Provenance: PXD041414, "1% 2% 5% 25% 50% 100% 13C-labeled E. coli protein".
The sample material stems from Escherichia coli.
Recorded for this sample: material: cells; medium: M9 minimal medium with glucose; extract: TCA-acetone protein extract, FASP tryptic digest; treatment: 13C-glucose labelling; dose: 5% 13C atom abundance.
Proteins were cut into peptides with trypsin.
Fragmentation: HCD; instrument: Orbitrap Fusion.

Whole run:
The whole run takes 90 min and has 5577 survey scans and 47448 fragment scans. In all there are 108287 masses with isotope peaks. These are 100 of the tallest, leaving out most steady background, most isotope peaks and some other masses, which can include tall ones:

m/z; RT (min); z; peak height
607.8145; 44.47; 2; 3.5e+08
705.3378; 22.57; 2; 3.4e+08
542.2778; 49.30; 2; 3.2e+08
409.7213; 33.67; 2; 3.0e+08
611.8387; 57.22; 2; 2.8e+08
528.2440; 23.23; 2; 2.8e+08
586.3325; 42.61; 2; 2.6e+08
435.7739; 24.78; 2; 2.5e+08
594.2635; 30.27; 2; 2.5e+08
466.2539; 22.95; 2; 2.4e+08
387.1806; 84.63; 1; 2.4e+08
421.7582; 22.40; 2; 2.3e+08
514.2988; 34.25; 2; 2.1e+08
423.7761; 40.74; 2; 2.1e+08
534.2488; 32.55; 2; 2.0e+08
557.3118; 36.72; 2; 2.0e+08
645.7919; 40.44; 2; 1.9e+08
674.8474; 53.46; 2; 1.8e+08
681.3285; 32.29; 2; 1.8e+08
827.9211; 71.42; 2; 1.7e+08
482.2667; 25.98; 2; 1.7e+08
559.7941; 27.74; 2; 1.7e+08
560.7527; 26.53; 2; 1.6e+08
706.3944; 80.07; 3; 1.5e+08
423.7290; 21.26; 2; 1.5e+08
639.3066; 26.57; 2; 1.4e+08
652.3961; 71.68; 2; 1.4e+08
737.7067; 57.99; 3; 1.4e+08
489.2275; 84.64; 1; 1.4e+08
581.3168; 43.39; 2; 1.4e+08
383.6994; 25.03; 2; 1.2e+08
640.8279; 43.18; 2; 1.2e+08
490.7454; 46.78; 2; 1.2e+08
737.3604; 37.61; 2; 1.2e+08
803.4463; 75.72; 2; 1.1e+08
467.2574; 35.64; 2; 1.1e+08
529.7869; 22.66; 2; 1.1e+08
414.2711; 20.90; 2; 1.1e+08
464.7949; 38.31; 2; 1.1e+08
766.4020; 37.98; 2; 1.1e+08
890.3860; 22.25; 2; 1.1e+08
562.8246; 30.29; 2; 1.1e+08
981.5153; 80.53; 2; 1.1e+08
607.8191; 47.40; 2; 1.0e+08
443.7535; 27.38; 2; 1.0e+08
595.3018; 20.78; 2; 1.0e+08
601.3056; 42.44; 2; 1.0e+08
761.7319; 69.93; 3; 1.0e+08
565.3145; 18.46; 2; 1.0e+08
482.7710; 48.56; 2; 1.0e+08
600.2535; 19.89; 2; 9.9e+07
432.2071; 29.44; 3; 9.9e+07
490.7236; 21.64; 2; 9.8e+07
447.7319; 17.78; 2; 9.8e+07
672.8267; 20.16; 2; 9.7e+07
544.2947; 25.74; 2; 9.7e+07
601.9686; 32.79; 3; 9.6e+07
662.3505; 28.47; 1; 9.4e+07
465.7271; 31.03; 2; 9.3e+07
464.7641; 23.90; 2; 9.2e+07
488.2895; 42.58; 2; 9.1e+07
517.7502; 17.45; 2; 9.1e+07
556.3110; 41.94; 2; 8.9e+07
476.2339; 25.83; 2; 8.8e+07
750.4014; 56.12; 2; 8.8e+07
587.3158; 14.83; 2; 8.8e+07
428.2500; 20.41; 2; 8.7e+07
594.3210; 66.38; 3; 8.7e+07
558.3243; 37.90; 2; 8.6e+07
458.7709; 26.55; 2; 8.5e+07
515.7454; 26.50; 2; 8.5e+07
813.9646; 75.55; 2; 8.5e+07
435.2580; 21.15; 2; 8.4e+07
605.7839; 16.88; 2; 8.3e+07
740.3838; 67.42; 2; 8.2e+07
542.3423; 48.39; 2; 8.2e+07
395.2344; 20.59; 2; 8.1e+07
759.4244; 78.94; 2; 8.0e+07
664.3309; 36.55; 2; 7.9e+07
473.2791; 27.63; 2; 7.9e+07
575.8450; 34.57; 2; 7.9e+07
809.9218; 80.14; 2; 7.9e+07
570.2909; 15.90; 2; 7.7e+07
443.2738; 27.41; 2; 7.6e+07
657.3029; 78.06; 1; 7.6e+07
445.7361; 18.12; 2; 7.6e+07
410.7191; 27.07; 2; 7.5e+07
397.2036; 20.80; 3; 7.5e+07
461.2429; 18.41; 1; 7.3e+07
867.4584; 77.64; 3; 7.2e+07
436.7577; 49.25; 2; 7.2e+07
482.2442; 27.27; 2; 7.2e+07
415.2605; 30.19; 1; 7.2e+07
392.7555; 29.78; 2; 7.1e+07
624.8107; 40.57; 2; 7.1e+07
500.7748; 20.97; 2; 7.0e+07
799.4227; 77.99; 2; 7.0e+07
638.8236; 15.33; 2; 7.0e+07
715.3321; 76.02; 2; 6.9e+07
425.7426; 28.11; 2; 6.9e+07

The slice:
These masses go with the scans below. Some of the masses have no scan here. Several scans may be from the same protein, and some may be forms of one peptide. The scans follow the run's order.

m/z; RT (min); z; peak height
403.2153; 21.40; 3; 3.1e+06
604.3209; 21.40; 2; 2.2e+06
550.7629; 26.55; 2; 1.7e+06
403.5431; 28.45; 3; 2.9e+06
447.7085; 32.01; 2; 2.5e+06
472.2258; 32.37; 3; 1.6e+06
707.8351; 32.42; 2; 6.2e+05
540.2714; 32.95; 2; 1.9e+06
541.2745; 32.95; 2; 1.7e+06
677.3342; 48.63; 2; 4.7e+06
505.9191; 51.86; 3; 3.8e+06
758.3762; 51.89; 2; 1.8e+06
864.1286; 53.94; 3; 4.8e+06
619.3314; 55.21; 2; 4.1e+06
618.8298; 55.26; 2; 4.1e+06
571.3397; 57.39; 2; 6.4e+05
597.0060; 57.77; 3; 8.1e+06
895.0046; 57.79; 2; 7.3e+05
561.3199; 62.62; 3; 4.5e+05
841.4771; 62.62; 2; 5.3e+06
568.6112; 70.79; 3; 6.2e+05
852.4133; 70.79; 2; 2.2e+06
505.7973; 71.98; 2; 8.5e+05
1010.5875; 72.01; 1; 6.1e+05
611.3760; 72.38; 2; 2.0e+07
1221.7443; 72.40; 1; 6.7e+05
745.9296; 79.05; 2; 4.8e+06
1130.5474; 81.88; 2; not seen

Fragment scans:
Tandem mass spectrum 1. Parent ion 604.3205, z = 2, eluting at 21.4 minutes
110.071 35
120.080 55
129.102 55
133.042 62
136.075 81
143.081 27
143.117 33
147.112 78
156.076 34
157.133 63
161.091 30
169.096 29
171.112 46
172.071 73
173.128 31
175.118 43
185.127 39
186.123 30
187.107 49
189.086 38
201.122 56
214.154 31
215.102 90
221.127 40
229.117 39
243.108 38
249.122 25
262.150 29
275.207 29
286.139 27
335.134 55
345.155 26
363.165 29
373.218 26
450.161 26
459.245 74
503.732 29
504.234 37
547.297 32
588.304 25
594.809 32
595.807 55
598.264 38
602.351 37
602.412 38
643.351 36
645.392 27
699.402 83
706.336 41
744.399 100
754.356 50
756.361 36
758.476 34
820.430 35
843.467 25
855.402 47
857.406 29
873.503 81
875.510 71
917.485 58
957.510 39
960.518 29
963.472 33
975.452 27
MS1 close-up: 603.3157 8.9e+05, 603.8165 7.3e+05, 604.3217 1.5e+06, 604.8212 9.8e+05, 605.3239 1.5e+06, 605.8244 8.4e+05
Top candidate: NGYDLEQLKK
Match probability: 0.99
From: Imidazole glycerol phosphate synthase subunit HisF (hisF, P60665)
Peak annotations:
110.071 35 ?
120.080 55 ?
129.102 55 y1-H2O+
133.042 62 ?
136.075 81 imm(Y)
143.081 27 ?
143.117 33 ?
147.112 78 y1+
156.076 34 ?
157.133 63 ?
161.091 30 ?
169.096 29 ?
171.112 46 ?
172.071 73 b2+
173.128 31 ?
175.118 43 ?
185.127 39 ?
186.123 30 ?
187.107 49 ?
189.086 38 ?
201.122 56 ?
214.154 31 ?
215.102 90 ?
221.127 40 ?
229.117 39 ?
243.108 38 ?
249.122 25 ?
262.150 29 ?
275.207 29 y2+
286.139 27 ?
335.134 55 b3+
345.155 26 ?
363.165 29 ?
373.218 26 ?
450.161 26 b4+
459.245 74 ?
503.732 29 ?
504.234 37 ?
547.297 32 y9++
588.304 25 ?
594.809 32 ?
595.807 55 precursor-NH3++
598.264 38 ?
602.351 37 ?
602.412 38 ?
643.351 36 ?
645.392 27 y5+
699.402 83 ?
706.336 41 ?
744.399 100 ?
754.356 50 ?
756.361 36 ?
758.476 34 y6+
820.430 35 ?
843.467 25 ?
855.402 47 ?
857.406 29 ?
873.503 81 y7+
875.510 71 ?
917.485 58 ?
957.510 39 ?
960.518 29 ?
963.472 33 ?
975.452 27 ?
Probably mixed in: FTNVTNGVTPR (2+), giving y1+ 175.118, b2+ 249.122, b3+ 363.165, y3+ 373.218, y6+ 643.351, y7+ 744.399, y8+ 843.467, y9+ 957.510

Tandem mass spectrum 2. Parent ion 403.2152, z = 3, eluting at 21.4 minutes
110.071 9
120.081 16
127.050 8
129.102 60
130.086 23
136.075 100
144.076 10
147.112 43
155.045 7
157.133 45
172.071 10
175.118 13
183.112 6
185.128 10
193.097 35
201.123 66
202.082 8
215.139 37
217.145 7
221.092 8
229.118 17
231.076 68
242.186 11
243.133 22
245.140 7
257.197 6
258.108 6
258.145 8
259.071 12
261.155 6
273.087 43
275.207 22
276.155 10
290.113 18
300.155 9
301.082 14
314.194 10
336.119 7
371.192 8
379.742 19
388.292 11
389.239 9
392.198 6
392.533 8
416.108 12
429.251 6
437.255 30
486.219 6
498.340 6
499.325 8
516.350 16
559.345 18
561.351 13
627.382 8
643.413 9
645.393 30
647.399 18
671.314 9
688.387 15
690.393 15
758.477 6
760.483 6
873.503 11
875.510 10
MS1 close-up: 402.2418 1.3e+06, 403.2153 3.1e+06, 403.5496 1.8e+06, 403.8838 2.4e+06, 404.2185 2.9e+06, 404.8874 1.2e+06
The same neutral mass as scan 1, at another charge and at about the same time. Shared peaks include that scan's b2+, y1+, y2+, y5+, y6+ and y7+.
Top candidate: NGYDLEQLKK
Match probability: 0.99
From: Imidazole glycerol phosphate synthase subunit HisF (hisF, P60665)
Peak annotations:
110.071 9 ?
120.081 16 ?
127.050 8 ?
129.102 60 y1-H2O+
130.086 23 y1-NH3+
136.075 100 imm(Y)
144.076 10 a2+
147.112 43 y1+
155.045 7 b2-NH3+
157.133 45 ?
172.071 10 b2+
175.118 13 ?
183.112 6 ?
185.128 10 ?
193.097 35 ?
201.123 66 ?
202.082 8 ?
215.139 37 ?
217.145 7 ?
221.092 8 ?
229.118 17 ?
231.076 68 ?
242.186 11 ?
243.133 22 ?
245.140 7 ?
257.197 6 y2-H2O+
258.108 6 ?
258.145 8 ?
259.071 12 ?
261.155 6 ?
273.087 43 ?
275.207 22 y2+
276.155 10 ?
290.113 18 ?
300.155 9 ?
301.082 14 ?
314.194 10 y5-H2O++
336.119 7 int(GYD)
371.192 8 int(LEQ)
379.742 19 y6++
388.292 11 y3+
389.239 9 ?
392.198 6 ?
392.533 8 ?
416.108 12 ?
429.251 6 ?
437.255 30 y7++
486.219 6 int(DLEQ)
498.340 6 y4-H2O+
499.325 8 y4-NH3+
516.350 16 y4+
559.345 18 ?
561.351 13 ?
627.382 8 y5-H2O+
643.413 9 ?
645.393 30 y5+
647.399 18 ?
671.314 9 ?
688.387 15 ?
690.393 15 ?
758.477 6 y6+
760.483 6 ?
873.503 11 y7+
875.510 10 ?

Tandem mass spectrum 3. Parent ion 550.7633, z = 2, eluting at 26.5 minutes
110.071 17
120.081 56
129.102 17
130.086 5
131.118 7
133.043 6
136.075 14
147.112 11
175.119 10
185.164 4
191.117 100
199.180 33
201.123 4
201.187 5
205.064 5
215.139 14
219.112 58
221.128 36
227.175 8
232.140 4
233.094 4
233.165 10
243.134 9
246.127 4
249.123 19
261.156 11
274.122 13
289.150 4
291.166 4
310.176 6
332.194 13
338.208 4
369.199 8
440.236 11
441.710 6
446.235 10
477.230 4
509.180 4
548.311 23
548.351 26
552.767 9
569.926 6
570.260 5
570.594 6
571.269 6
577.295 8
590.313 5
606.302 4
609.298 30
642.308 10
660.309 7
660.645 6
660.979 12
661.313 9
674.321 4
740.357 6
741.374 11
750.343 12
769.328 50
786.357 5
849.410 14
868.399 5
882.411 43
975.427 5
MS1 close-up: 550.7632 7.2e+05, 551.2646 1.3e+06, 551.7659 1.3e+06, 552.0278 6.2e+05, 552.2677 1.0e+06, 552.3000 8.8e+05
Top candidate: AFLC[+57.0215]YNANK
Match probability: 0.99
From: Ribonucleoside-diphosphate reductase 2 subunit beta (nrdF, P37146)
Peak annotations:
110.071 17 ?
120.081 56 imm(F)
129.102 17 y1-H2O+
130.086 5 y1-NH3+
131.118 7 ?
133.043 6 imm(C(cam))
136.075 14 imm(Y)
147.112 11 y1+
175.119 10 ?
185.164 4 ?
191.117 100 a2+
199.180 33 ?
201.123 4 ?
201.187 5 ?
205.064 5 ?
215.139 14 ?
219.112 58 b2+
221.128 36 ?
227.175 8 ?
232.140 4 ?
233.094 4 ?
233.165 10 ?
243.134 9 ?
246.127 4 int(LC[+57.0215]-CO)
249.123 19 ?
261.156 11 y2+
274.122 13 int(LC[+57.0215])
289.150 4 ?
291.166 4 ?
310.176 6 ?
332.194 13 b3+
338.208 4 ?
369.199 8 ?
440.236 11 ?
441.710 6 y7++
446.235 10 y4+
477.230 4 ?
509.180 4 int(C[+57.0215]YNA)
548.311 23 ?
548.351 26 ?
552.767 9 ?
569.926 6 ?
570.260 5 ?
570.594 6 ?
571.269 6 ?
577.295 8 ?
590.313 5 ?
606.302 4 ?
609.298 30 y5+
642.308 10 ?
660.309 7 ?
660.645 6 ?
660.979 12 ?
661.313 9 ?
674.321 4 ?
740.357 6 ?
741.374 11 ?
750.343 12 ?
769.328 50 b6+
786.357 5 ?
849.410 14 ?
868.399 5 ?
882.411 43 y7+
975.427 5 ?

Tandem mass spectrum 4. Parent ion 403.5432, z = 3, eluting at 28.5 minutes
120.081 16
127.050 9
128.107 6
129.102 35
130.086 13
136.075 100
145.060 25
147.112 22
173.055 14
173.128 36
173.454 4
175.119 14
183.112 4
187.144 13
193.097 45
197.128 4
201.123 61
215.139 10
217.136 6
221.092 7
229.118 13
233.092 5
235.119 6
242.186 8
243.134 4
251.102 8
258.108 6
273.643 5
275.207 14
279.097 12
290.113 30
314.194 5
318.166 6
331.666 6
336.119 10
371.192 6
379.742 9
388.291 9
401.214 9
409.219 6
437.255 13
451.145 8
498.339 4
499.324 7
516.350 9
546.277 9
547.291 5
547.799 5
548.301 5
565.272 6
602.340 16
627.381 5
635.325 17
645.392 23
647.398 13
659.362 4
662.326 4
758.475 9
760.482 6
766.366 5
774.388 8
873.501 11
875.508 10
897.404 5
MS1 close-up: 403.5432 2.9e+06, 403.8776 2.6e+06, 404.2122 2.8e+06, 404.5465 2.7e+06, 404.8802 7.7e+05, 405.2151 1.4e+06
Compared with scan 1, this peptide measures about 0.98 Da heavier. The peaks in common include scan 1's y1+, y2+, y5+, y6+, y7+ and y9++. Moved by the same mass: scan 1's b2+ to 173.055, b3+ to 336.119, b4+ to 451.145.
Top candidate: N[+0.9840]GYDLEQLKK
Match probability: 0.98
From: Imidazole glycerol phosphate synthase subunit HisF (hisF, P60665)
Peak annotations:
120.081 16 ?
127.050 9 ?
128.107 6 ?
129.102 35 y1-H2O+
130.086 13 y1-NH3+
136.075 100 imm(Y)
145.060 25 a2+
147.112 22 y1+
173.055 14 b2+
173.128 36 ?
173.454 4 ?
175.119 14 ?
183.112 4 ?
187.144 13 ?
193.097 45 ?
197.128 4 ?
201.123 61 ?
215.139 10 ?
217.136 6 ?
221.092 7 ?
229.118 13 ?
233.092 5 ?
235.119 6 ?
242.186 8 ?
243.134 4 ?
251.102 8 ?
258.108 6 ?
273.643 5 ?
275.207 14 y2+
279.097 12 ?
290.113 30 ?
314.194 5 y5-H2O++
318.166 6 ?
331.666 6 ?
336.119 10 b3+
371.192 6 int(LEQ)
379.742 9 y6++
388.291 9 y3+
401.214 9 ?
409.219 6 ?
437.255 13 y7++
451.145 8 b4+
498.339 4 y4-H2O+
499.324 7 y4-NH3+
516.350 9 y4+
546.277 9 ?
547.291 5 y9++
547.799 5 ?
548.301 5 ?
565.272 6 ?
602.340 16 ?
627.381 5 y5-H2O+
635.325 17 ?
645.392 23 y5+
647.398 13 ?
659.362 4 ?
662.326 4 ?
758.475 9 y6+
760.482 6 ?
766.366 5 ?
774.388 8 ?
873.501 11 y7+
875.508 10 ?
897.404 5 ?

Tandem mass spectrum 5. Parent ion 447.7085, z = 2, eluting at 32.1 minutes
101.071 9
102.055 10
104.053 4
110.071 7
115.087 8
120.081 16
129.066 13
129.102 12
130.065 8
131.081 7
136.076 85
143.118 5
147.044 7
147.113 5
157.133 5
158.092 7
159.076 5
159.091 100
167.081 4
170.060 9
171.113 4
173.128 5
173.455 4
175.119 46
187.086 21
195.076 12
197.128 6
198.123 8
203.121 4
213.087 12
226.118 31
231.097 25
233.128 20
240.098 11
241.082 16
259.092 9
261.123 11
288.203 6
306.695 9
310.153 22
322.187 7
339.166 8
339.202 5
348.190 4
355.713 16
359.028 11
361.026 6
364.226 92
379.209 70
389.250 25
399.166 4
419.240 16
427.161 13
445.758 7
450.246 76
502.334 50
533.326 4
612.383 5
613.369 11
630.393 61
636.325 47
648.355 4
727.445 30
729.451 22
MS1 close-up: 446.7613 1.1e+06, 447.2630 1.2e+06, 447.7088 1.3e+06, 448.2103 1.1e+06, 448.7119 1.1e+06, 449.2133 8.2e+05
Top candidate: EEWAGFR
Match probability: 0.99
From: Shikimate kinase 2 (aroL, P0A6E3)
Peak annotations:
101.071 9 ?
102.055 10 a1+
104.053 4 ?
110.071 7 ?
115.087 8 ?
120.081 16 imm(F)
129.066 13 ?
129.102 12 ?
130.065 8 ?
131.081 7 ?
136.076 85 ?
143.118 5 ?
147.044 7 ?
147.113 5 ?
157.133 5 ?
158.092 7 y1-NH3+
159.076 5 ?
159.091 100 imm(W)
167.081 4 ?
170.060 9 ?
171.113 4 ?
173.128 5 ?
173.455 4 ?
175.119 46 y1+
187.086 21 ?
195.076 12 ?
197.128 6 ?
198.123 8 ?
203.121 4 ?
213.087 12 ?
226.118 31 ?
231.097 25 a2+
233.128 20 ?
240.098 11 ?
241.082 16 b2-H2O+
259.092 9 b2+
261.123 11 ?
288.203 6 ?
306.695 9 ?
310.153 22 y5-NH3++
322.187 7 y2+
339.166 8 ?
339.202 5 ?
348.190 4 ?
355.713 16 ?
359.028 11 ?
361.026 6 ?
364.226 92 ?
379.209 70 y3+
389.250 25 ?
399.166 4 ?
419.240 16 ?
427.161 13 b3-H2O+
445.758 7 ?
450.246 76 y4+
502.334 50 ?
533.326 4 ?
612.383 5 ?
613.369 11 ?
630.393 61 ?
636.325 47 y5+
648.355 4 ?
727.445 30 ?
729.451 22 ?

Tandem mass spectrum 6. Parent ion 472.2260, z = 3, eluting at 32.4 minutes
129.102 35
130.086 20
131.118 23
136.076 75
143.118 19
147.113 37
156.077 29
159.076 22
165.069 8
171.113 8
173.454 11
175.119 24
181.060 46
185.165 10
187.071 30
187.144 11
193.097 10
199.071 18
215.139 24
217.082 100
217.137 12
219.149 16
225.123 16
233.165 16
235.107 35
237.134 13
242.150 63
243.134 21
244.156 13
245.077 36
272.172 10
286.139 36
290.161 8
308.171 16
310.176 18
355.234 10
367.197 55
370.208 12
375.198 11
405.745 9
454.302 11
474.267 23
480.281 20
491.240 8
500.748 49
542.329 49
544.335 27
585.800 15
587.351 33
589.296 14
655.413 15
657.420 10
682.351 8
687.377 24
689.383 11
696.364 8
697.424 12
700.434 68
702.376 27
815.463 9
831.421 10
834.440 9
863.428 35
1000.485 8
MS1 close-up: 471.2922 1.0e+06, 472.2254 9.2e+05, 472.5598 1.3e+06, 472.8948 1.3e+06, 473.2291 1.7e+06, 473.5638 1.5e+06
Top candidate: DEAVHGYYIGYK
Match probability: 0.99
From: Ribonucleoside-diphosphate reductase 2 subunit beta (nrdF, P37146)
Peak annotations:
129.102 35 y1-H2O+
130.086 20 y1-NH3+
131.118 23 ?
136.076 75 imm(Y)
143.118 19 ?
147.113 37 y1+
156.077 29 ?
159.076 22 ?
165.069 8 ?
171.113 8 ?
173.454 11 ?
175.119 24 ?
181.060 46 ?
185.165 10 ?
187.071 30 ?
187.144 11 ?
193.097 10 ?
199.071 18 ?
215.139 24 ?
217.082 100 a2+
217.137 12 ?
219.149 16 ?
225.123 16 ?
233.165 16 ?
235.107 35 ?
237.134 13 ?
242.150 63 ?
243.134 21 ?
244.156 13 ?
245.077 36 b2+
272.172 10 ?
286.139 36 ?
290.161 8 ?
308.171 16 int(AVH)
310.176 18 y2+
355.234 10 ?
367.197 55 y3+
370.208 12 ?
375.198 11 ?
405.745 9 ?
454.302 11 ?
474.267 23 ?
480.281 20 y4+
491.240 8 ?
500.748 49 y8++
542.329 49 ?
544.335 27 ?
585.800 15 y10++
587.351 33 ?
589.296 14 ?
655.413 15 ?
657.420 10 ?
682.351 8 ?
687.377 24 ?
689.383 11 ?
696.364 8 ?
697.424 12 ?
700.434 68 ?
702.376 27 ?
815.463 9 ?
831.421 10 ?
834.440 9 ?
863.428 35 y7+
1000.485 8 y8+

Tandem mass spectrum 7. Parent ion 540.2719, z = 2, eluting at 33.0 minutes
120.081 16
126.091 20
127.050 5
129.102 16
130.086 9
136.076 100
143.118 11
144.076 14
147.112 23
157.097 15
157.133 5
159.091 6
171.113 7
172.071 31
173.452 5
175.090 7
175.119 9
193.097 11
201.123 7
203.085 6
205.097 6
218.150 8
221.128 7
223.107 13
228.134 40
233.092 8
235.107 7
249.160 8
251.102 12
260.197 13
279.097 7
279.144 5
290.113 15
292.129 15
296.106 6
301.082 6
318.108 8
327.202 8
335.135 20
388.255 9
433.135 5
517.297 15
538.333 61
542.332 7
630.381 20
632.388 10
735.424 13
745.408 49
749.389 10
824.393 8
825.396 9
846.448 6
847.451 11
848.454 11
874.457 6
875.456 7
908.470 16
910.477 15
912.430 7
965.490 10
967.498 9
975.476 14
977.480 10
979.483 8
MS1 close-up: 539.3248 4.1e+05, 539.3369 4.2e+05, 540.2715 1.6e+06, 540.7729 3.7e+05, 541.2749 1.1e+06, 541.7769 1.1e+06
Compared with scan 2, this peptide measures about 128.09 Da lighter. Recurring here: scan 2's b2+ and y1+. Shifted by that mass: that scan's y3+ to 260.197 (y2+ here), y4+ to 388.255 (y3+ here), y5+ to 517.297 (y4+ here), y6+ to 630.381 (y5+ here), y7+ to 745.408 (y6+ here).
Top candidate: NGYDLEQLK
Match probability: 0.99
From: Imidazole glycerol phosphate synthase subunit HisF (hisF, P60665)
Peak annotations:
120.081 16 ?
126.091 20 ?
127.050 5 ?
129.102 16 y1-H2O+
130.086 9 y1-NH3+
136.076 100 imm(Y)
143.118 11 ?
144.076 14 a2+
147.112 23 y1+
157.097 15 ?
157.133 5 ?
159.091 6 ?
171.113 7 ?
172.071 31 b2+
173.452 5 ?
175.090 7 ?
175.119 9 ?
193.097 11 ?
201.123 7 ?
203.085 6 ?
205.097 6 ?
218.150 8 ?
221.128 7 ?
223.107 13 ?
228.134 40 ?
233.092 8 ?
235.107 7 ?
249.160 8 ?
251.102 12 ?
260.197 13 y2+
279.097 7 ?
279.144 5 ?
290.113 15 ?
292.129 15 ?
296.106 6 ?
301.082 6 ?
318.108 8 b3-NH3+
327.202 8 ?
335.135 20 b3+
388.255 9 y3+
433.135 5 b4-NH3+
517.297 15 y4+
538.333 61 ?
542.332 7 ?
630.381 20 y5+
632.388 10 ?
735.424 13 ?
745.408 49 y6+
749.389 10 ?
824.393 8 ?
825.396 9 ?
846.448 6 ?
847.451 11 ?
848.454 11 ?
874.457 6 ?
875.456 7 ?
908.470 16 y7+
910.477 15 ?
912.430 7 ?
965.490 10 y8+
967.498 9 ?
975.476 14 ?
977.480 10 ?
979.483 8 ?

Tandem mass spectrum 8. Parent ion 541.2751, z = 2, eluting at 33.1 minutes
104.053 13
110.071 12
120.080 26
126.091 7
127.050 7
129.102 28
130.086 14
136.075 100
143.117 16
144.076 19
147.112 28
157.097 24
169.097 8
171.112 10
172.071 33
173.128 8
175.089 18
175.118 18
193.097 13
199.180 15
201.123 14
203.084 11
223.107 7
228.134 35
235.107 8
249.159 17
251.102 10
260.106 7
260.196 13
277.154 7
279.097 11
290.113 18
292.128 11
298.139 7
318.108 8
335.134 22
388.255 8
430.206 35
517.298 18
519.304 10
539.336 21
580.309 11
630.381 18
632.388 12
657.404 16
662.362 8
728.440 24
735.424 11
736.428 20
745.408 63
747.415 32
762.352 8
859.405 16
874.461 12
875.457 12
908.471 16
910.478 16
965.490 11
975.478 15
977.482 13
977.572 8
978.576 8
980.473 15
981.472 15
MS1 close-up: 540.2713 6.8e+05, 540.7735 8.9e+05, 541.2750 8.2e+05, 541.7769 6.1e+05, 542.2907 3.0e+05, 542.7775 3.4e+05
Top candidate: NGYDLEQLK via the M+2 peak
Match probability: 0.99
From: Imidazole glycerol phosphate synthase subunit HisF (hisF, P60665)
Peak annotations:
104.053 13 ?
110.071 12 ?
120.080 26 ?
126.091 7 ?
127.050 7 ?
129.102 28 y1-H2O+
130.086 14 y1-NH3+
136.075 100 imm(Y)
143.117 16 ?
144.076 19 a2+
147.112 28 y1+
157.097 24 ?
169.097 8 ?
171.112 10 ?
172.071 33 b2+
173.128 8 ?
175.089 18 ?
175.118 18 ?
193.097 13 ?
199.180 15 ?
201.123 14 ?
203.084 11 ?
223.107 7 ?
228.134 35 ?
235.107 8 ?
249.159 17 ?
251.102 10 ?
260.106 7 ?
260.196 13 y2+
277.154 7 ?
279.097 11 ?
290.113 18 ?
292.128 11 ?
298.139 7 ?
318.108 8 b3-NH3+
335.134 22 b3+
388.255 8 y3+
430.206 35 ?
517.298 18 y4+
519.304 10 ?
539.336 21 ?
580.309 11 ?
630.381 18 y5+
632.388 12 ?
657.404 16 ?
662.362 8 ?
728.440 24 ?
735.424 11 ?
736.428 20 ?
745.408 63 y6+
747.415 32 ?
762.352 8 ?
859.405 16 ?
874.461 12 ?
875.457 12 ?
908.471 16 y7+
910.478 16 ?
965.490 11 y8+
975.478 15 ?
977.482 13 ?
977.572 8 ?
978.576 8 ?
980.473 15 ?
981.472 15 ?

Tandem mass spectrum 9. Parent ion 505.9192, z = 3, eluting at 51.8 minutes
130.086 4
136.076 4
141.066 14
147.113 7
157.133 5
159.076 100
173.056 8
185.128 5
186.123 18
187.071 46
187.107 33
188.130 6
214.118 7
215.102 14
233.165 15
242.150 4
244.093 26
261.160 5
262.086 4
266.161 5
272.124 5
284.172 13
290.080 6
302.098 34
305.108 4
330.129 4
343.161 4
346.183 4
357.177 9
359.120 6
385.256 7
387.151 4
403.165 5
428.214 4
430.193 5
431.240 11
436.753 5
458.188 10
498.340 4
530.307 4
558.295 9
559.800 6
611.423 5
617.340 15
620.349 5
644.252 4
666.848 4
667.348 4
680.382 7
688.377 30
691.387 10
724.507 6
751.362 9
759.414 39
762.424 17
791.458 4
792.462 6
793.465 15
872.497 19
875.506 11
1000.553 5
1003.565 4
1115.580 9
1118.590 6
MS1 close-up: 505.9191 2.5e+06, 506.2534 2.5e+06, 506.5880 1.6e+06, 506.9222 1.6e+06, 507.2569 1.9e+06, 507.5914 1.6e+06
Top candidate: DADVDGALAASVFHK
Match probability: 0.99
From: Imidazole glycerol phosphate synthase subunit HisF (hisF, P60665)
Peak annotations:
130.086 4 y1-NH3+
136.076 4 ?
141.066 14 ?
147.113 7 y1+
157.133 5 int(AL-CO)
159.076 100 a2+
173.056 8 int(DG)
185.128 5 int(AL)
186.123 18 ?
187.071 46 b2+
187.107 33 int(SV)
188.130 6 ?
214.118 7 ?
215.102 14 int(DV)
233.165 15 ?
242.150 4 int(GAL)
244.093 26 int(DGA)
261.160 5 ?
262.086 4 ?
266.161 5 y2-H2O+
272.124 5 int(VDG)
284.172 13 y2+
290.080 6 ?
302.098 34 b3+
305.108 4 ?
330.129 4 int(DVD)
343.161 4 int(VDGA)
346.183 4 ?
357.177 9 int(DGAL)
359.120 6 ?
385.256 7 ?
387.151 4 int(DVDG)
403.165 5 ?
428.214 4 ?
430.193 5 ?
431.240 11 y3+
436.753 5 y8++
458.188 10 ?
498.340 4 ?
530.307 4 y4+
558.295 9 y11++
559.800 6 ?
611.423 5 ?
617.340 15 y5+
620.349 5 ?
644.252 4 b7+
666.848 4 ?
667.348 4 ?
680.382 7 ?
688.377 30 y6+
691.387 10 ?
724.507 6 ?
751.362 9 ?
759.414 39 y7+
762.424 17 ?
791.458 4 ?
792.462 6 ?
793.465 15 ?
872.497 19 y8+
875.506 11 ?
1000.553 5 y10+
1003.565 4 ?
1115.580 9 y11+
1118.590 6 ?

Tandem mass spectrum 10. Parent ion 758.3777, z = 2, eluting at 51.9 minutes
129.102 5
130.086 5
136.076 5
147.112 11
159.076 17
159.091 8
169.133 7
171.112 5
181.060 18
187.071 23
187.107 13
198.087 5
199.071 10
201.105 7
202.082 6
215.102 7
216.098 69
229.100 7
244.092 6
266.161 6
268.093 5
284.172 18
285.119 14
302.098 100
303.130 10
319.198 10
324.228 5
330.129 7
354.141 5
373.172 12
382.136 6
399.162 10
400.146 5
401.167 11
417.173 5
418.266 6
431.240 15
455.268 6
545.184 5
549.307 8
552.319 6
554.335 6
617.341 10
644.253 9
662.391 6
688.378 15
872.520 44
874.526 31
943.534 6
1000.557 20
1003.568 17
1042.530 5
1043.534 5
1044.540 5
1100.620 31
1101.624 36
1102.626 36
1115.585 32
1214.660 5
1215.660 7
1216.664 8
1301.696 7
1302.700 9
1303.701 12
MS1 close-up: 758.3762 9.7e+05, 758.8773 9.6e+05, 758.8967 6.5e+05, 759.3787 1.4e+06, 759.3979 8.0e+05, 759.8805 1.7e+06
Same neutral mass as scan 9, in a different charge state and at about the same time. The peaks in common include that scan's b7+, y1+, y2+, y3+, y5+, y6+, y10+ and y11+.
Top candidate: DADVDGALAASVFHK
Match probability: 0.99
From: Imidazole glycerol phosphate synthase subunit HisF (hisF, P60665)
Peak annotations:
129.102 5 y1-H2O+
130.086 5 y1-NH3+
136.076 5 ?
147.112 11 y1+
159.076 17 a2+
159.091 8 ?
169.133 7 ?
171.112 5 ?
181.060 18 ?
187.071 23 b2+
187.107 13 ?
198.087 5 ?
199.071 10 ?
201.105 7 ?
202.082 6 ?
215.102 7 ?
216.098 69 ?
229.100 7 ?
244.092 6 int(DGA)
266.161 6 y2-H2O+
268.093 5 ?
284.172 18 y2+
285.119 14 ?
302.098 100 b3+
303.130 10 ?
319.198 10 ?
324.228 5 ?
330.129 7 int(DVD)
354.141 5 ?
373.172 12 a4+
382.136 6 ?
399.162 10 ?
400.146 5 ?
401.167 11 b4+
417.173 5 ?
418.266 6 ?
431.240 15 y3+
455.268 6 ?
545.184 5 ?
549.307 8 ?
552.319 6 ?
554.335 6 ?
617.341 10 y5+
644.253 9 b7+
662.391 6 ?
688.378 15 y6+
872.520 44 ?
874.526 31 ?
943.534 6 y9+
1000.557 20 y10+
1003.568 17 ?
1042.530 5 ?
1043.534 5 ?
1044.540 5 ?
1100.620 31 ?
1101.624 36 ?
1102.626 36 ?
1115.585 32 y11+
1214.660 5 y12+
1215.660 7 y12+ 13C
1216.664 8 y12+ 13C2
1301.696 7 ?
1302.700 9 ?
1303.701 12 ?
Probably mixed in: SQSNPMPIIMVTAK (2+), giving b2+ 216.098, b3+ 303.130, y3+ 319.198, b4+ 417.173, y4+ 418.266, y5+ 549.307, y6+ 662.391, y9+ 1003.568, y10+ 1100.620, y12+ 1301.696

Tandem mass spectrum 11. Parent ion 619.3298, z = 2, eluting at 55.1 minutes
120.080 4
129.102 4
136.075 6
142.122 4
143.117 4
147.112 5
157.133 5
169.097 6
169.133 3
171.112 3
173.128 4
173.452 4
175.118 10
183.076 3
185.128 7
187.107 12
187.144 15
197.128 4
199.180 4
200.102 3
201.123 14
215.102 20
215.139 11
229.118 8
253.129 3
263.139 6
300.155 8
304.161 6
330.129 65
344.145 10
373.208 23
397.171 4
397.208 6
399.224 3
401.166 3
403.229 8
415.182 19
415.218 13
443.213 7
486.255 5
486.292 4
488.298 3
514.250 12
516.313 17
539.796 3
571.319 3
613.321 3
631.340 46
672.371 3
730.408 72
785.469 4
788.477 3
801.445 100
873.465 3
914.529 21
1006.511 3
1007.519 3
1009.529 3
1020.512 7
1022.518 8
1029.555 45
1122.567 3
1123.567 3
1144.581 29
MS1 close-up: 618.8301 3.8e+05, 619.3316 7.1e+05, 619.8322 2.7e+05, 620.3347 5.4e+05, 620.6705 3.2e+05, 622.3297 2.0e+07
Top candidate: LTSNFWLPEK via the M+3 peak
Match probability: 0.55
From: Ribonucleoside-diphosphate reductase 2 subunit beta (nrdF, P37146), if the peptide is right
Peak annotations:
120.080 4 imm(F)
129.102 4 y1-H2O+
136.075 6 ?
142.122 4 ?
143.117 4 ?
147.112 5 y1+
157.133 5 ?
169.097 6 ?
169.133 3 ?
171.112 3 ?
173.128 4 ?
173.452 4 ?
175.118 10 ?
183.076 3 ?
185.128 7 ?
187.107 12 ?
187.144 15 a2+
197.128 4 b2-H2O+
199.180 4 ?
200.102 3 ?
201.123 14 ?
215.102 20 ?
215.139 11 b2+
229.118 8 ?
253.129 3 ?
263.139 6 ?
300.155 8 ?
304.161 6 ?
330.129 65 ?
344.145 10 ?
373.208 23 y3+
397.171 4 ?
397.208 6 ?
399.224 3 ?
401.166 3 ?
403.229 8 ?
415.182 19 ?
415.218 13 ?
443.213 7 ?
486.255 5 ?
486.292 4 y4+
488.298 3 ?
514.250 12 ?
516.313 17 ?
539.796 3 ?
571.319 3 ?
613.321 3 ?
631.340 46 ?
672.371 3 y5+
730.408 72 ?
785.469 4 ?
788.477 3 ?
801.445 100 ?
873.465 3 ?
914.529 21 ?
1006.511 3 ?
1007.519 3 ?
1009.529 3 ?
1020.512 7 y8+
1022.518 8 ?
1029.555 45 ?
1122.567 3 ?
1123.567 3 ?
1144.581 29 ?

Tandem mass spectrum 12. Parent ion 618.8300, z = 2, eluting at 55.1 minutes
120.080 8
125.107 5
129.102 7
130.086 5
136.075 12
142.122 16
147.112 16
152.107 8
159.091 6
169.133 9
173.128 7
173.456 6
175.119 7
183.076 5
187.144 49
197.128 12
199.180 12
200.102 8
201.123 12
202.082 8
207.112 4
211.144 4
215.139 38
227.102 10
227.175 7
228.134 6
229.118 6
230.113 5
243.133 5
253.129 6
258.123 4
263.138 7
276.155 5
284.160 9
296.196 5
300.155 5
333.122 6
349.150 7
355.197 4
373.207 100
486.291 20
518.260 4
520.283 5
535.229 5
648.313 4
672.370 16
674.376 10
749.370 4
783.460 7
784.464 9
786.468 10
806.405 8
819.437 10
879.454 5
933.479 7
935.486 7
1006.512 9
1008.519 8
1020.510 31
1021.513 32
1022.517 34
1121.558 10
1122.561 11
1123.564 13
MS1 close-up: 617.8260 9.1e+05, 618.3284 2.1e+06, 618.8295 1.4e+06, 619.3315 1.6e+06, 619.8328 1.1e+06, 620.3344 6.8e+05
Top candidate: LTSNFWLPEK via the M+2 peak
Match probability: 0.99
From: Ribonucleoside-diphosphate reductase 2 subunit beta (nrdF, P37146)
Peak annotations:
120.080 8 imm(F)
125.107 5 ?
129.102 7 y1-H2O+
130.086 5 y1-NH3+
136.075 12 ?
142.122 16 ?
147.112 16 y1+
152.107 8 ?
159.091 6 imm(W)
169.133 9 ?
173.128 7 ?
173.456 6 ?
175.119 7 ?
183.076 5 ?
187.144 49 a2+
197.128 12 b2-H2O+
199.180 12 ?
200.102 8 ?
201.123 12 ?
202.082 8 int(SN)
207.112 4 ?
211.144 4 int(LP)
215.139 38 b2+
227.102 10 int(PE)
227.175 7 ?
228.134 6 ?
229.118 6 ?
230.113 5 ?
243.133 5 ?
253.129 6 ?
258.123 4 ?
263.138 7 ?
276.155 5 y2+
284.160 9 b3-H2O+
296.196 5 ?
300.155 5 ?
333.122 6 ?
349.150 7 int(SNF)
355.197 4 y3-H2O+
373.207 100 y3+
486.291 20 y4+
518.260 4 ?
520.283 5 ?
535.229 5 int(SNFW)
648.313 4 ?
672.370 16 y5+
674.376 10 ?
749.370 4 ?
783.460 7 ?
784.464 9 ?
786.468 10 ?
806.405 8 ?
819.437 10 y6+
879.454 5 ?
933.479 7 y7+
935.486 7 ?
1006.512 9 ?
1008.519 8 ?
1020.510 31 y8+
1021.513 32 y8+ 13C
1022.517 34 y8+ 13C2
1121.558 10 y9+
1122.561 11 y9+ 13C
1123.564 13 y9+ 13C2

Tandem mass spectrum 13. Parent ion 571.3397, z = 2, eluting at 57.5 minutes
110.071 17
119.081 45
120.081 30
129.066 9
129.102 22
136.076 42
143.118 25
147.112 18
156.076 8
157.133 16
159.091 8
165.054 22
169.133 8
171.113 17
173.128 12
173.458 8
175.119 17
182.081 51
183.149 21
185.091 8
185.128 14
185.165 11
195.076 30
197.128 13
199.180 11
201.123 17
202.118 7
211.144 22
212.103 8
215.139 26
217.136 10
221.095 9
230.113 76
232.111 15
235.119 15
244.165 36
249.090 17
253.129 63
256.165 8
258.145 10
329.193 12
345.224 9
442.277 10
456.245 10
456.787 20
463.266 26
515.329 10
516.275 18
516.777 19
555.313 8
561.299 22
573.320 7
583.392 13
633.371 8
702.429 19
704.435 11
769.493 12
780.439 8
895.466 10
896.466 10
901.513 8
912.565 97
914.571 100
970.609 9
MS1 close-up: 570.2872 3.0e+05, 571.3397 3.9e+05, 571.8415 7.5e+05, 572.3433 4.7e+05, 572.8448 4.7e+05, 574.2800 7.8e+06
Top candidate: TQPLFLIGPR
Match probability: 0.99
From: Shikimate kinase 2 (aroL, P0A6E3)
Peak annotations:
110.071 17 ?
119.081 45 ?
120.081 30 imm(F)
129.066 9 ?
129.102 22 ?
136.076 42 ?
143.118 25 ?
147.112 18 ?
156.076 8 ?
157.133 16 ?
159.091 8 ?
165.054 22 ?
169.133 8 ?
171.113 17 ?
173.128 12 ?
173.458 8 ?
175.119 17 y1+
182.081 51 ?
183.149 21 ?
185.091 8 ?
185.128 14 ?
185.165 11 ?
195.076 30 ?
197.128 13 ?
199.180 11 ?
201.123 17 ?
202.118 7 a2+
211.144 22 ?
212.103 8 b2-H2O+
215.139 26 ?
217.136 10 ?
221.095 9 ?
230.113 76 b2+
232.111 15 ?
235.119 15 ?
244.165 36 ?
249.090 17 ?
253.129 63 ?
256.165 8 ?
258.145 10 ?
329.193 12 y3+
345.224 9 ?
442.277 10 y4+
456.245 10 ?
456.787 20 y8++
463.266 26 ?
515.329 10 ?
516.275 18 ?
516.777 19 ?
555.313 8 ?
561.299 22 ?
573.320 7 ?
583.392 13 ?
633.371 8 ?
702.429 19 y6+
704.435 11 ?
769.493 12 ?
780.439 8 ?
895.466 10 ?
896.466 10 ?
901.513 8 ?
912.565 97 y8+
914.571 100 ?
970.609 9 ?

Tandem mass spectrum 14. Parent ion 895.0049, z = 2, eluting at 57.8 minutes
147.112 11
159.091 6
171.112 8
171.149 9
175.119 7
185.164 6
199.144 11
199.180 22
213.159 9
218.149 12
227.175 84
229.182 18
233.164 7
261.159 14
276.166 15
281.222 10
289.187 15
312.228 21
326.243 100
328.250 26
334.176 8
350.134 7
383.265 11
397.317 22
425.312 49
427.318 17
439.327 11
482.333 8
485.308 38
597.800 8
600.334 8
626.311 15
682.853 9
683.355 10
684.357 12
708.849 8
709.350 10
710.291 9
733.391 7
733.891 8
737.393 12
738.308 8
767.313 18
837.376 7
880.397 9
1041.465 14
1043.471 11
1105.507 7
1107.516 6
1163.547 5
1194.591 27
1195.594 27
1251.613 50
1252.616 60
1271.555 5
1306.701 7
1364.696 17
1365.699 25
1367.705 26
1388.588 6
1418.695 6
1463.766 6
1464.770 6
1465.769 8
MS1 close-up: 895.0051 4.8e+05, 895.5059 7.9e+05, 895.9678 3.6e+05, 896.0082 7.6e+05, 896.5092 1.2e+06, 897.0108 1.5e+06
Top candidate: LLVVIGPC[+57.0215]SIHDPVAAK
Match probability: 0.99
From: Phospho-2-dehydro-3-deoxyheptonate aldolase, Phe-sensitive (aroG, P0AB92)
Peak annotations:
147.112 11 y1+
159.091 6 ?
171.112 8 int(IG)
171.149 9 int(VV-CO)
175.119 7 ?
185.164 6 int(LV-CO)
199.144 11 int(VV)
199.180 22 a2+
213.159 9 int(LV)
218.149 12 y2+
227.175 84 b2+
229.182 18 ?
233.164 7 ?
261.159 14 ?
276.166 15 ?
281.222 10 ?
289.187 15 y3+
312.228 21 int(LVV)
326.243 100 b3+
328.250 26 ?
334.176 8 ?
350.134 7 ?
383.265 11 ?
397.317 22 a4+
425.312 49 b4+
427.318 17 ?
439.327 11 ?
482.333 8 ?
485.308 38 y5+
597.800 8 y11++
600.334 8 y6+
626.311 15 y12++
682.853 9 y13++
683.355 10 y13++ 13C
684.357 12 ?
708.849 8 ?
709.350 10 ?
710.291 9 int(PC[+57.0215]SIHD)
733.391 7 ?
733.891 8 ?
737.393 12 y7+
738.308 8 ?
767.313 18 ?
837.376 7 ?
880.397 9 ?
1041.465 14 ?
1043.471 11 ?
1105.507 7 ?
1107.516 6 ?
1163.547 5 ?
1194.591 27 y11+
1195.594 27 y11+ 13C
1251.613 50 y12+
1252.616 60 y12+ 13C
1271.555 5 ?
1306.701 7 ?
1364.696 17 y13+
1365.699 25 y13+ 13C
1367.705 26 ?
1388.588 6 ?
1418.695 6 ?
1463.766 6 y14+
1464.770 6 y14+ 13C
1465.769 8 y14+ 13C2

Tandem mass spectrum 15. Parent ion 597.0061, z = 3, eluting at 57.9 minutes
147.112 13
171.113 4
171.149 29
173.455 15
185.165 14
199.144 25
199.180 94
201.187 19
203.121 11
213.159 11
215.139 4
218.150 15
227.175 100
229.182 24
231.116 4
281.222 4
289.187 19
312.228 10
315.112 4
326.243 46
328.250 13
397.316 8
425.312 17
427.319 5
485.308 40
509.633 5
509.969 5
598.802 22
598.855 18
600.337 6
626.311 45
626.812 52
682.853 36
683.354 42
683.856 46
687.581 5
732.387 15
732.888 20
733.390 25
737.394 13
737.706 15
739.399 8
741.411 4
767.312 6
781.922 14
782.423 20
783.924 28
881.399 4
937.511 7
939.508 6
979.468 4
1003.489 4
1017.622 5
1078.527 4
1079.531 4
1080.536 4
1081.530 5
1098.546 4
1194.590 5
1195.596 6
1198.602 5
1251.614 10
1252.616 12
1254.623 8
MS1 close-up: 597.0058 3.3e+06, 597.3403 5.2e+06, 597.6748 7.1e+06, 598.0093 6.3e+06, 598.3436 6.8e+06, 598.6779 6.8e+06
Same neutral mass as scan 14, at another charge and at about the same time. Recurring here: that scan's y3+, y5+, y6+, y7+, y11+, y12+, y12++ and y13++.
Top candidate: LLVVIGPC[+57.0215]SIHDPVAAK
Match probability: 0.99
From: Phospho-2-dehydro-3-deoxyheptonate aldolase, Phe-sensitive (aroG, P0AB92)
Peak annotations:
147.112 13 y1+
171.113 4 int(IG)
171.149 29 int(VV-CO)
173.455 15 ?
185.165 14 int(LV-CO)
199.144 25 int(VV)
199.180 94 a2+
201.187 19 ?
203.121 11 ?
213.159 11 int(LV)
215.139 4 ?
218.150 15 y2+
227.175 100 b2+
229.182 24 ?
231.116 4 ?
281.222 4 ?
289.187 19 y3+
312.228 10 int(LVV)
315.112 4 int(GPC[+57.0215])
326.243 46 b3+
328.250 13 ?
397.316 8 a4+
425.312 17 b4+
427.319 5 ?
485.308 40 y5+
509.633 5 ?
509.969 5 ?
598.802 22 ?
598.855 18 ?
600.337 6 y6+
626.311 45 y12++
626.812 52 y12++ 13C
682.853 36 y13++
683.354 42 y13++ 13C
683.856 46 y13++ 13C2
687.581 5 ?
732.387 15 y14++
732.888 20 y14++ 13C
733.390 25 y14++ 13C2
737.394 13 y7+
737.706 15 ?
739.399 8 ?
741.411 4 ?
767.312 6 ?
781.922 14 y15++
782.423 20 y15++ 13C
783.924 28 ?
881.399 4 ?
937.511 7 y9+
939.508 6 ?
979.468 4 ?
1003.489 4 ?
1017.622 5 ?
1078.527 4 ?
1079.531 4 y10-H2O+
1080.536 4 y10-H2O+ 13C
1081.530 5 y10-H2O+ 13C2
1098.546 4 ?
1194.590 5 y11+
1195.596 6 y11+ 13C
1198.602 5 ?
1251.614 10 y12+
1252.616 12 y12+ 13C
1254.623 8 ?

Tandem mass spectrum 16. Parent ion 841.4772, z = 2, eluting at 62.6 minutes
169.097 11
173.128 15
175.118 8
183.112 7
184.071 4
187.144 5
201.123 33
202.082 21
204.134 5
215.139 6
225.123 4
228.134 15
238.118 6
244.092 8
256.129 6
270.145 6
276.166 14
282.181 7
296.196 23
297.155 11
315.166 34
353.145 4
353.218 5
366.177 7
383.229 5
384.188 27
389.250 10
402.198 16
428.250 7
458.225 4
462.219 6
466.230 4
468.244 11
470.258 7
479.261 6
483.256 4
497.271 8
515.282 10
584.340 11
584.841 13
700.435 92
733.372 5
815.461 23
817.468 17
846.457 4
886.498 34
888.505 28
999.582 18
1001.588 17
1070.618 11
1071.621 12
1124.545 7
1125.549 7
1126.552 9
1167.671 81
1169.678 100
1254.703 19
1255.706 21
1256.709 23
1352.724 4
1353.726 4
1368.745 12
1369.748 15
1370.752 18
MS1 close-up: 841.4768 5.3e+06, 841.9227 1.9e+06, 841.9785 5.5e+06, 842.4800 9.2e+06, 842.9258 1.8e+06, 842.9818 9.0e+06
Top candidate: ISINSPALADPTLITR
Match probability: 0.99
From: Imidazole glycerol phosphate synthase subunit HisF (hisF, P60665)
Peak annotations:
169.097 11 int(PA)
173.128 15 a2+
175.118 8 y1+
183.112 7 b2-H2O+
184.071 4 int(NS-H2O)
187.144 5 int(TL-CO)
201.123 33 b2+
202.082 21 int(NS)
204.134 5 ?
215.139 6 int(TL)
225.123 4 ?
228.134 15 int(IN)
238.118 6 int(SPA-H2O)
244.092 8 ?
256.129 6 int(SPA)
270.145 6 ?
276.166 14 y2+
282.181 7 int(PAL)
296.196 23 b3-H2O+
297.155 11 int(SIN-H2O)
315.166 34 int(SIN)
353.145 4 ?
353.218 5 int(PALA)
366.177 7 ?
383.229 5 ?
384.188 27 ?
389.250 10 y3+
402.198 16 int(SINS)
428.250 7 b4+
458.225 4 ?
462.219 6 ?
466.230 4 ?
468.244 11 int(PALAD)
470.258 7 ?
479.261 6 ?
483.256 4 ?
497.271 8 b5-H2O+
515.282 10 b5+
584.340 11 y11++
584.841 13 y11++ 13C
700.435 92 y6+
733.372 5 ?
815.461 23 y7+
817.468 17 ?
846.457 4 ?
886.498 34 y8+
888.505 28 ?
999.582 18 y9+
1001.588 17 ?
1070.618 11 y10+
1071.621 12 y10+ 13C
1124.545 7 ?
1125.549 7 ?
1126.552 9 ?
1167.671 81 y11+
1169.678 100 ?
1254.703 19 y12+
1255.706 21 y12+ 13C
1256.709 23 y12+ 13C2
1352.724 4 ?
1353.726 4 ?
1368.745 12 y13+
1369.748 15 y13+ 13C
1370.752 18 y13+ 13C2

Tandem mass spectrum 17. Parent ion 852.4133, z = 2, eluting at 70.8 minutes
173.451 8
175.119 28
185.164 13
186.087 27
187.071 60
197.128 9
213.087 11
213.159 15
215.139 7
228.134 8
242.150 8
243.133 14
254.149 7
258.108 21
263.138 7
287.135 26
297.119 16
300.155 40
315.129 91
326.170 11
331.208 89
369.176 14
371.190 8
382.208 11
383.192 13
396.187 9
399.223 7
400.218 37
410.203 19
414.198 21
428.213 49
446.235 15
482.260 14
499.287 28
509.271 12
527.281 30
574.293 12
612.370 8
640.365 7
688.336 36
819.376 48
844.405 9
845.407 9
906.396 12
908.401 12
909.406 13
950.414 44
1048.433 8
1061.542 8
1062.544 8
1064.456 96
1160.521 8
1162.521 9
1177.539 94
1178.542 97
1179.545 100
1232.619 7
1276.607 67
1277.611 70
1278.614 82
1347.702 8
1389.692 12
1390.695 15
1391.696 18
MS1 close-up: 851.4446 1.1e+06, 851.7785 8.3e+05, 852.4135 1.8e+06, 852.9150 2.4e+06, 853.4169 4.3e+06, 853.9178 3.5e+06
Top candidate: GAGEIVLNMMNQDGVR
Match probability: 0.99
From: Imidazole glycerol phosphate synthase subunit HisF (hisF, P60665)
Peak annotations:
173.451 8 ?
175.119 28 y1+
185.164 13 int(IV-CO)
186.087 27 b3+
187.071 60 int(GE)
197.128 9 ?
213.087 11 ?
213.159 15 int(IV)
215.139 7 int(EI-CO)
228.134 8 int(LN)
242.150 8 ?
243.133 14 int(EI)
254.149 7 ?
258.108 21 int(AGE)
263.138 7 ?
287.135 26 a4+
297.119 16 b4-H2O+
300.155 40 int(GEI)
315.129 91 b4+
326.170 11 ?
331.208 89 y3+
369.176 14 ?
371.190 8 int(AGEI)
382.208 11 ?
383.192 13 ?
396.187 9 ?
399.223 7 int(GEIV)
400.218 37 a5+
410.203 19 b5-H2O+
414.198 21 ?
428.213 49 b5+
446.235 15 y4+
482.260 14 ?
499.287 28 a6+
509.271 12 b6-H2O+
527.281 30 b6+
574.293 12 y5+
612.370 8 a7+
640.365 7 b7+
688.336 36 y6+
819.376 48 y7+
844.405 9 ?
845.407 9 ?
906.396 12 ?
908.401 12 ?
909.406 13 ?
950.414 44 y8+
1048.433 8 ?
1061.542 8 ?
1062.544 8 ?
1064.456 96 y9+
1160.521 8 y10-NH3+
1162.521 9 ?
1177.539 94 y10+
1178.542 97 y10+ 13C
1179.545 100 y10+ 13C2
1232.619 7 ?
1276.607 67 y11+
1277.611 70 y11+ 13C
1278.614 82 y11+ 13C2
1347.702 8 ?
1389.692 12 y12+
1390.695 15 y12+ 13C
1391.696 18 y12+ 13C2

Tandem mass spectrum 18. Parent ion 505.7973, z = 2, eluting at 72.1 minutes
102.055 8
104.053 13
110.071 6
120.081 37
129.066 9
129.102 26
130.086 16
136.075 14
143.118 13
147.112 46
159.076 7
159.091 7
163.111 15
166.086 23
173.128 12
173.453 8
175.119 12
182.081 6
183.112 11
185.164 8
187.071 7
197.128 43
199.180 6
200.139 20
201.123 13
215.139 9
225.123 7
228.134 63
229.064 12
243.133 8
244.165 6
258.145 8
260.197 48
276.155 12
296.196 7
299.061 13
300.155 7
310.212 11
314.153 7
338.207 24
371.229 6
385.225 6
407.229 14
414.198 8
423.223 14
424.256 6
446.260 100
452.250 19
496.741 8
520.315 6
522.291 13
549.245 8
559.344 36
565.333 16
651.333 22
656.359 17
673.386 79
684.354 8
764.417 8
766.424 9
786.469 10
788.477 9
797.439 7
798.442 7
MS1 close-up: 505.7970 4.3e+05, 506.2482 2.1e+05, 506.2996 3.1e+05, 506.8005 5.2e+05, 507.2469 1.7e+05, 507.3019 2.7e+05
Top candidate: [-17.0265]-QIINIGELK
Match probability: 0.99
From: Imidazole glycerol phosphate synthase subunit HisF (hisF, P60665)
Peak annotations:
102.055 8 imm(E)
104.053 13 ?
110.071 6 ?
120.081 37 ?
129.066 9 ?
129.102 26 y1-H2O+
130.086 16 y1-NH3+
136.075 14 ?
143.118 13 ?
147.112 46 y1+
159.076 7 int(GE-CO)
159.091 7 ?
163.111 15 ?
166.086 23 ?
173.128 12 ?
173.453 8 ?
175.119 12 ?
182.081 6 ?
183.112 11 ?
185.164 8 ?
187.071 7 int(GE)
197.128 43 a2+
199.180 6 ?
200.139 20 int(IN-CO)
201.123 13 ?
215.139 9 int(EL-CO)
225.123 7 b2+
228.134 63 int(IN)
229.064 12 ?
243.133 8 int(EL)
244.165 6 ?
258.145 8 ?
260.197 48 y2+
276.155 12 ?
296.196 7 ?
299.061 13 ?
300.155 7 int(IGE)
310.212 11 a3+
314.153 7 ?
338.207 24 b3+
371.229 6 y3-H2O+
385.225 6 y7-NH3++
407.229 14 ?
414.198 8 int(NIGE)
423.223 14 ?
424.256 6 a4+
446.260 100 y4+
452.250 19 b4+
496.741 8 ?
520.315 6 ?
522.291 13 ?
549.245 8 ?
559.344 36 y5+
565.333 16 b5+
651.333 22 ?
656.359 17 y6-NH3+
673.386 79 y6+
684.354 8 ?
764.417 8 ?
766.424 9 ?
786.469 10 y7+
788.477 9 ?
797.439 7 ?
798.442 7 ?

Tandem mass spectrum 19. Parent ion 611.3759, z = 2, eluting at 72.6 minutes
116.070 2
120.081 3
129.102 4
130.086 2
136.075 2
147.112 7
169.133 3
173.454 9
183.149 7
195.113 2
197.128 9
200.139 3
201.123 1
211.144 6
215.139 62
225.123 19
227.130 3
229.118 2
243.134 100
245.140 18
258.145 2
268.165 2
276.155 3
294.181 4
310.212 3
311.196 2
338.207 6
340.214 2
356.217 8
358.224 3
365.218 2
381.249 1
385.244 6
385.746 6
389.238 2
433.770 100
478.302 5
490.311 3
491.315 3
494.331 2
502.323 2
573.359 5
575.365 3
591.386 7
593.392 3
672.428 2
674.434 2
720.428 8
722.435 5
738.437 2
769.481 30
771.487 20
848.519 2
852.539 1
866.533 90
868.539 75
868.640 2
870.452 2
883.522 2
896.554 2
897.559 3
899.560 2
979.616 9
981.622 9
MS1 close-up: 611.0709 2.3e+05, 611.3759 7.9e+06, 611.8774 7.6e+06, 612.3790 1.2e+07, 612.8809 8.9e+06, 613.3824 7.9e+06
Top candidate: ELLPPVALLEK
Match probability: 0.99
From: Phospho-2-dehydro-3-deoxyheptonate aldolase, Phe-sensitive (aroG, P0AB92)
Peak annotations:
116.070 2 ?
120.081 3 ?
129.102 4 y1-H2O+
130.086 2 y1-NH3+
136.075 2 ?
147.112 7 y1+
169.133 3 int(PV-CO)
173.454 9 ?
183.149 7 int(LP-CO)
195.113 2 int(PP)
197.128 9 int(PV)
200.139 3 ?
201.123 1 ?
211.144 6 int(LP)
215.139 62 a2+
225.123 19 b2-H2O+
227.130 3 ?
229.118 2 ?
243.134 100 b2+
245.140 18 ?
258.145 2 y2-H2O+
268.165 2 int(PVA)
276.155 3 y2+
294.181 4 int(PPV)
310.212 3 ?
311.196 2 ?
338.207 6 b3-H2O+
340.214 2 ?
356.217 8 b3+
358.224 3 ?
365.218 2 int(PPVA)
381.249 1 int(PVAL)
385.244 6 y7++
385.746 6 y7++ 13C
389.238 2 y3+
433.770 100 y8++
478.302 5 int(PPVAL)
490.311 3 y9++
491.315 3 ?
494.331 2 int(PVALL)
502.323 2 y4+
573.359 5 y5+
575.365 3 ?
591.386 7 int(PPVALL)
593.392 3 ?
672.428 2 y6+
674.434 2 ?
720.428 8 b7+
722.435 5 ?
738.437 2 ?
769.481 30 y7+
771.487 20 ?
848.519 2 y8-H2O+
852.539 1 ?
866.533 90 y8+
868.539 75 ?
868.640 2 ?
870.452 2 ?
883.522 2 ?
896.554 2 ?
897.559 3 ?
899.560 2 ?
979.616 9 y9+
981.622 9 ?

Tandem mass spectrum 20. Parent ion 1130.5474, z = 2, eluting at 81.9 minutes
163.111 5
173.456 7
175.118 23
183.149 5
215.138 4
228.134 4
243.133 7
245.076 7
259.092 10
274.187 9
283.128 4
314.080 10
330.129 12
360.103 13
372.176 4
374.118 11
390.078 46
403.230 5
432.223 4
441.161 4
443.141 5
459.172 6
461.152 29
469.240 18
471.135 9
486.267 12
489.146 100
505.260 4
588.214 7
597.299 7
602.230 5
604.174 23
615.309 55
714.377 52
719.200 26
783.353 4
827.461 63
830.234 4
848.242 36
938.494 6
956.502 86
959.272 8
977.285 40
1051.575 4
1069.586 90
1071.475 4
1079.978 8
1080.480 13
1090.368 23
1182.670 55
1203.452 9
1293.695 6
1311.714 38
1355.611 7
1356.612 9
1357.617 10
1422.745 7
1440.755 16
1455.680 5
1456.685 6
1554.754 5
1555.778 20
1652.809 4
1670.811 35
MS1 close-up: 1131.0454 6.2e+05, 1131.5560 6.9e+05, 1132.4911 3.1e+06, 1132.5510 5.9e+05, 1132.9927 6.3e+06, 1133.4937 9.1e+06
Top candidate: FGVQC[+57.0215]IVVGIDTWYDAETGK via the M+2 peak
Match probability: 0.30
From: Imidazole glycerol phosphate synthase subunit HisF (hisF, P60665), if the peptide is right
Peak annotations:
163.111 5 ?
173.456 7 ?
175.118 23 ?
183.149 5 ?
215.138 4 ?
228.134 4 ?
243.133 7 ?
245.076 7 ?
259.092 10 ?
274.187 9 ?
283.128 4 ?
314.080 10 ?
330.129 12 ?
360.103 13 ?
372.176 4 ?
374.118 11 ?
390.078 46 ?
403.230 5 ?
432.223 4 b4+
441.161 4 ?
443.141 5 ?
459.172 6 ?
461.152 29 ?
469.240 18 ?
471.135 9 ?
486.267 12 ?
489.146 100 ?
505.260 4 y5+
588.214 7 ?
597.299 7 ?
602.230 5 ?
604.174 23 ?
615.309 55 ?
714.377 52 ?
719.200 26 ?
783.353 4 y7+
827.461 63 ?
830.234 4 ?
848.242 36 ?
938.494 6 ?
956.502 86 ?
959.272 8 ?
977.285 40 ?
1051.575 4 ?
1069.586 90 ?
1071.475 4 ?
1079.978 8 ?
1080.480 13 ?
1090.368 23 ?
1182.670 55 ?
1203.452 9 ?
1293.695 6 ?
1311.714 38 ?
1355.611 7 y12+
1356.612 9 y12+ 13C
1357.617 10 y12+ 13C2
1422.745 7 ?
1440.755 16 ?
1455.680 5 ?
1456.685 6 ?
1554.754 5 ?
1555.778 20 ?
1652.809 4 ?
1670.811 35 ?

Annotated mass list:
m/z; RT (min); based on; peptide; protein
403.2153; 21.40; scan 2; NGYDLEQLKK; hisF
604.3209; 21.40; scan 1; NGYDLEQLKK; hisF
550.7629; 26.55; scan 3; AFLC[+57.0215]YNANK; nrdF
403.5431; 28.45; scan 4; N[+0.9840]GYDLEQLKK; hisF
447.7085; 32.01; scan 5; EEWAGFR; aroL
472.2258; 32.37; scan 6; DEAVHGYYIGYK; nrdF
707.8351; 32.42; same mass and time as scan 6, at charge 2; DEAVHGYYIGYK; nrdF
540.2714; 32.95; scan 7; NGYDLEQLK; hisF
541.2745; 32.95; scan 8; NGYDLEQLK via the M+2 peak; hisF
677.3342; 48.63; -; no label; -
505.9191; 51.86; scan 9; DADVDGALAASVFHK; hisF
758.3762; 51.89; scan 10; DADVDGALAASVFHK; hisF
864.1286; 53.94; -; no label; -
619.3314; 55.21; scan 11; LTSNFWLPEK via the M+3 peak (uncertain); nrdF, if the peptide is right
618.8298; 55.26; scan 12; LTSNFWLPEK via the M+2 peak; nrdF
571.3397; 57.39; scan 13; TQPLFLIGPR; aroL
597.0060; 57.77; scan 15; LLVVIGPC[+57.0215]SIHDPVAAK; aroG
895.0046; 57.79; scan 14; LLVVIGPC[+57.0215]SIHDPVAAK; aroG
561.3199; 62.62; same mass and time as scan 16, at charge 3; ISINSPALADPTLITR; hisF
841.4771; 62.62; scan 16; ISINSPALADPTLITR; hisF
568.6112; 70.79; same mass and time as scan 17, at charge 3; GAGEIVLNMMNQDGVR; hisF
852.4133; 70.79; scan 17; GAGEIVLNMMNQDGVR; hisF
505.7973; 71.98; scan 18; [-17.0265]-QIINIGELK; hisF
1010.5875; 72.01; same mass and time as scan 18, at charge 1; [-17.0265]-QIINIGELK; hisF
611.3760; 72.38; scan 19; ELLPPVALLEK; aroG
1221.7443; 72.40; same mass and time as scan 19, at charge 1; ELLPPVALLEK; aroG
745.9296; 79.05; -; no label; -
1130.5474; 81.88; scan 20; FGVQC[+57.0215]IVVGIDTWYDAETGK via the M+2 peak (only a guess); hisF, if the peptide is right

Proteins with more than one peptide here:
- Scans 1, 2, 4, 7, 8, 9, 10, 16, 17 and 18: 6 peptides of Imidazole glycerol phosphate synthase subunit HisF (hisF, P60665). These scans cover residues 100-115, 170-195 and 222-245 of its 258 residues. Scan 20 may belong here too.
- Scans 3, 6 and 12: 3 peptides of Ribonucleoside-diphosphate reductase 2 subunit beta (nrdF, P37146). These scans cover residues 26-35, 191-202 and 252-260 of its 319 residues. Scan 11 may belong here too.
- Scans 5 and 13: 2 peptides of Shikimate kinase 2 (aroL, P0A6E3). These scans cover residues 2-11 and 52-58 of its 174 residues.
- Scans 14, 15 and 19: 2 peptides of Phospho-2-dehydro-3-deoxyheptonate aldolase, Phe-sensitive (aroG, P0AB92). These scans cover residues 15-25 and 54-70 of its 350 residues.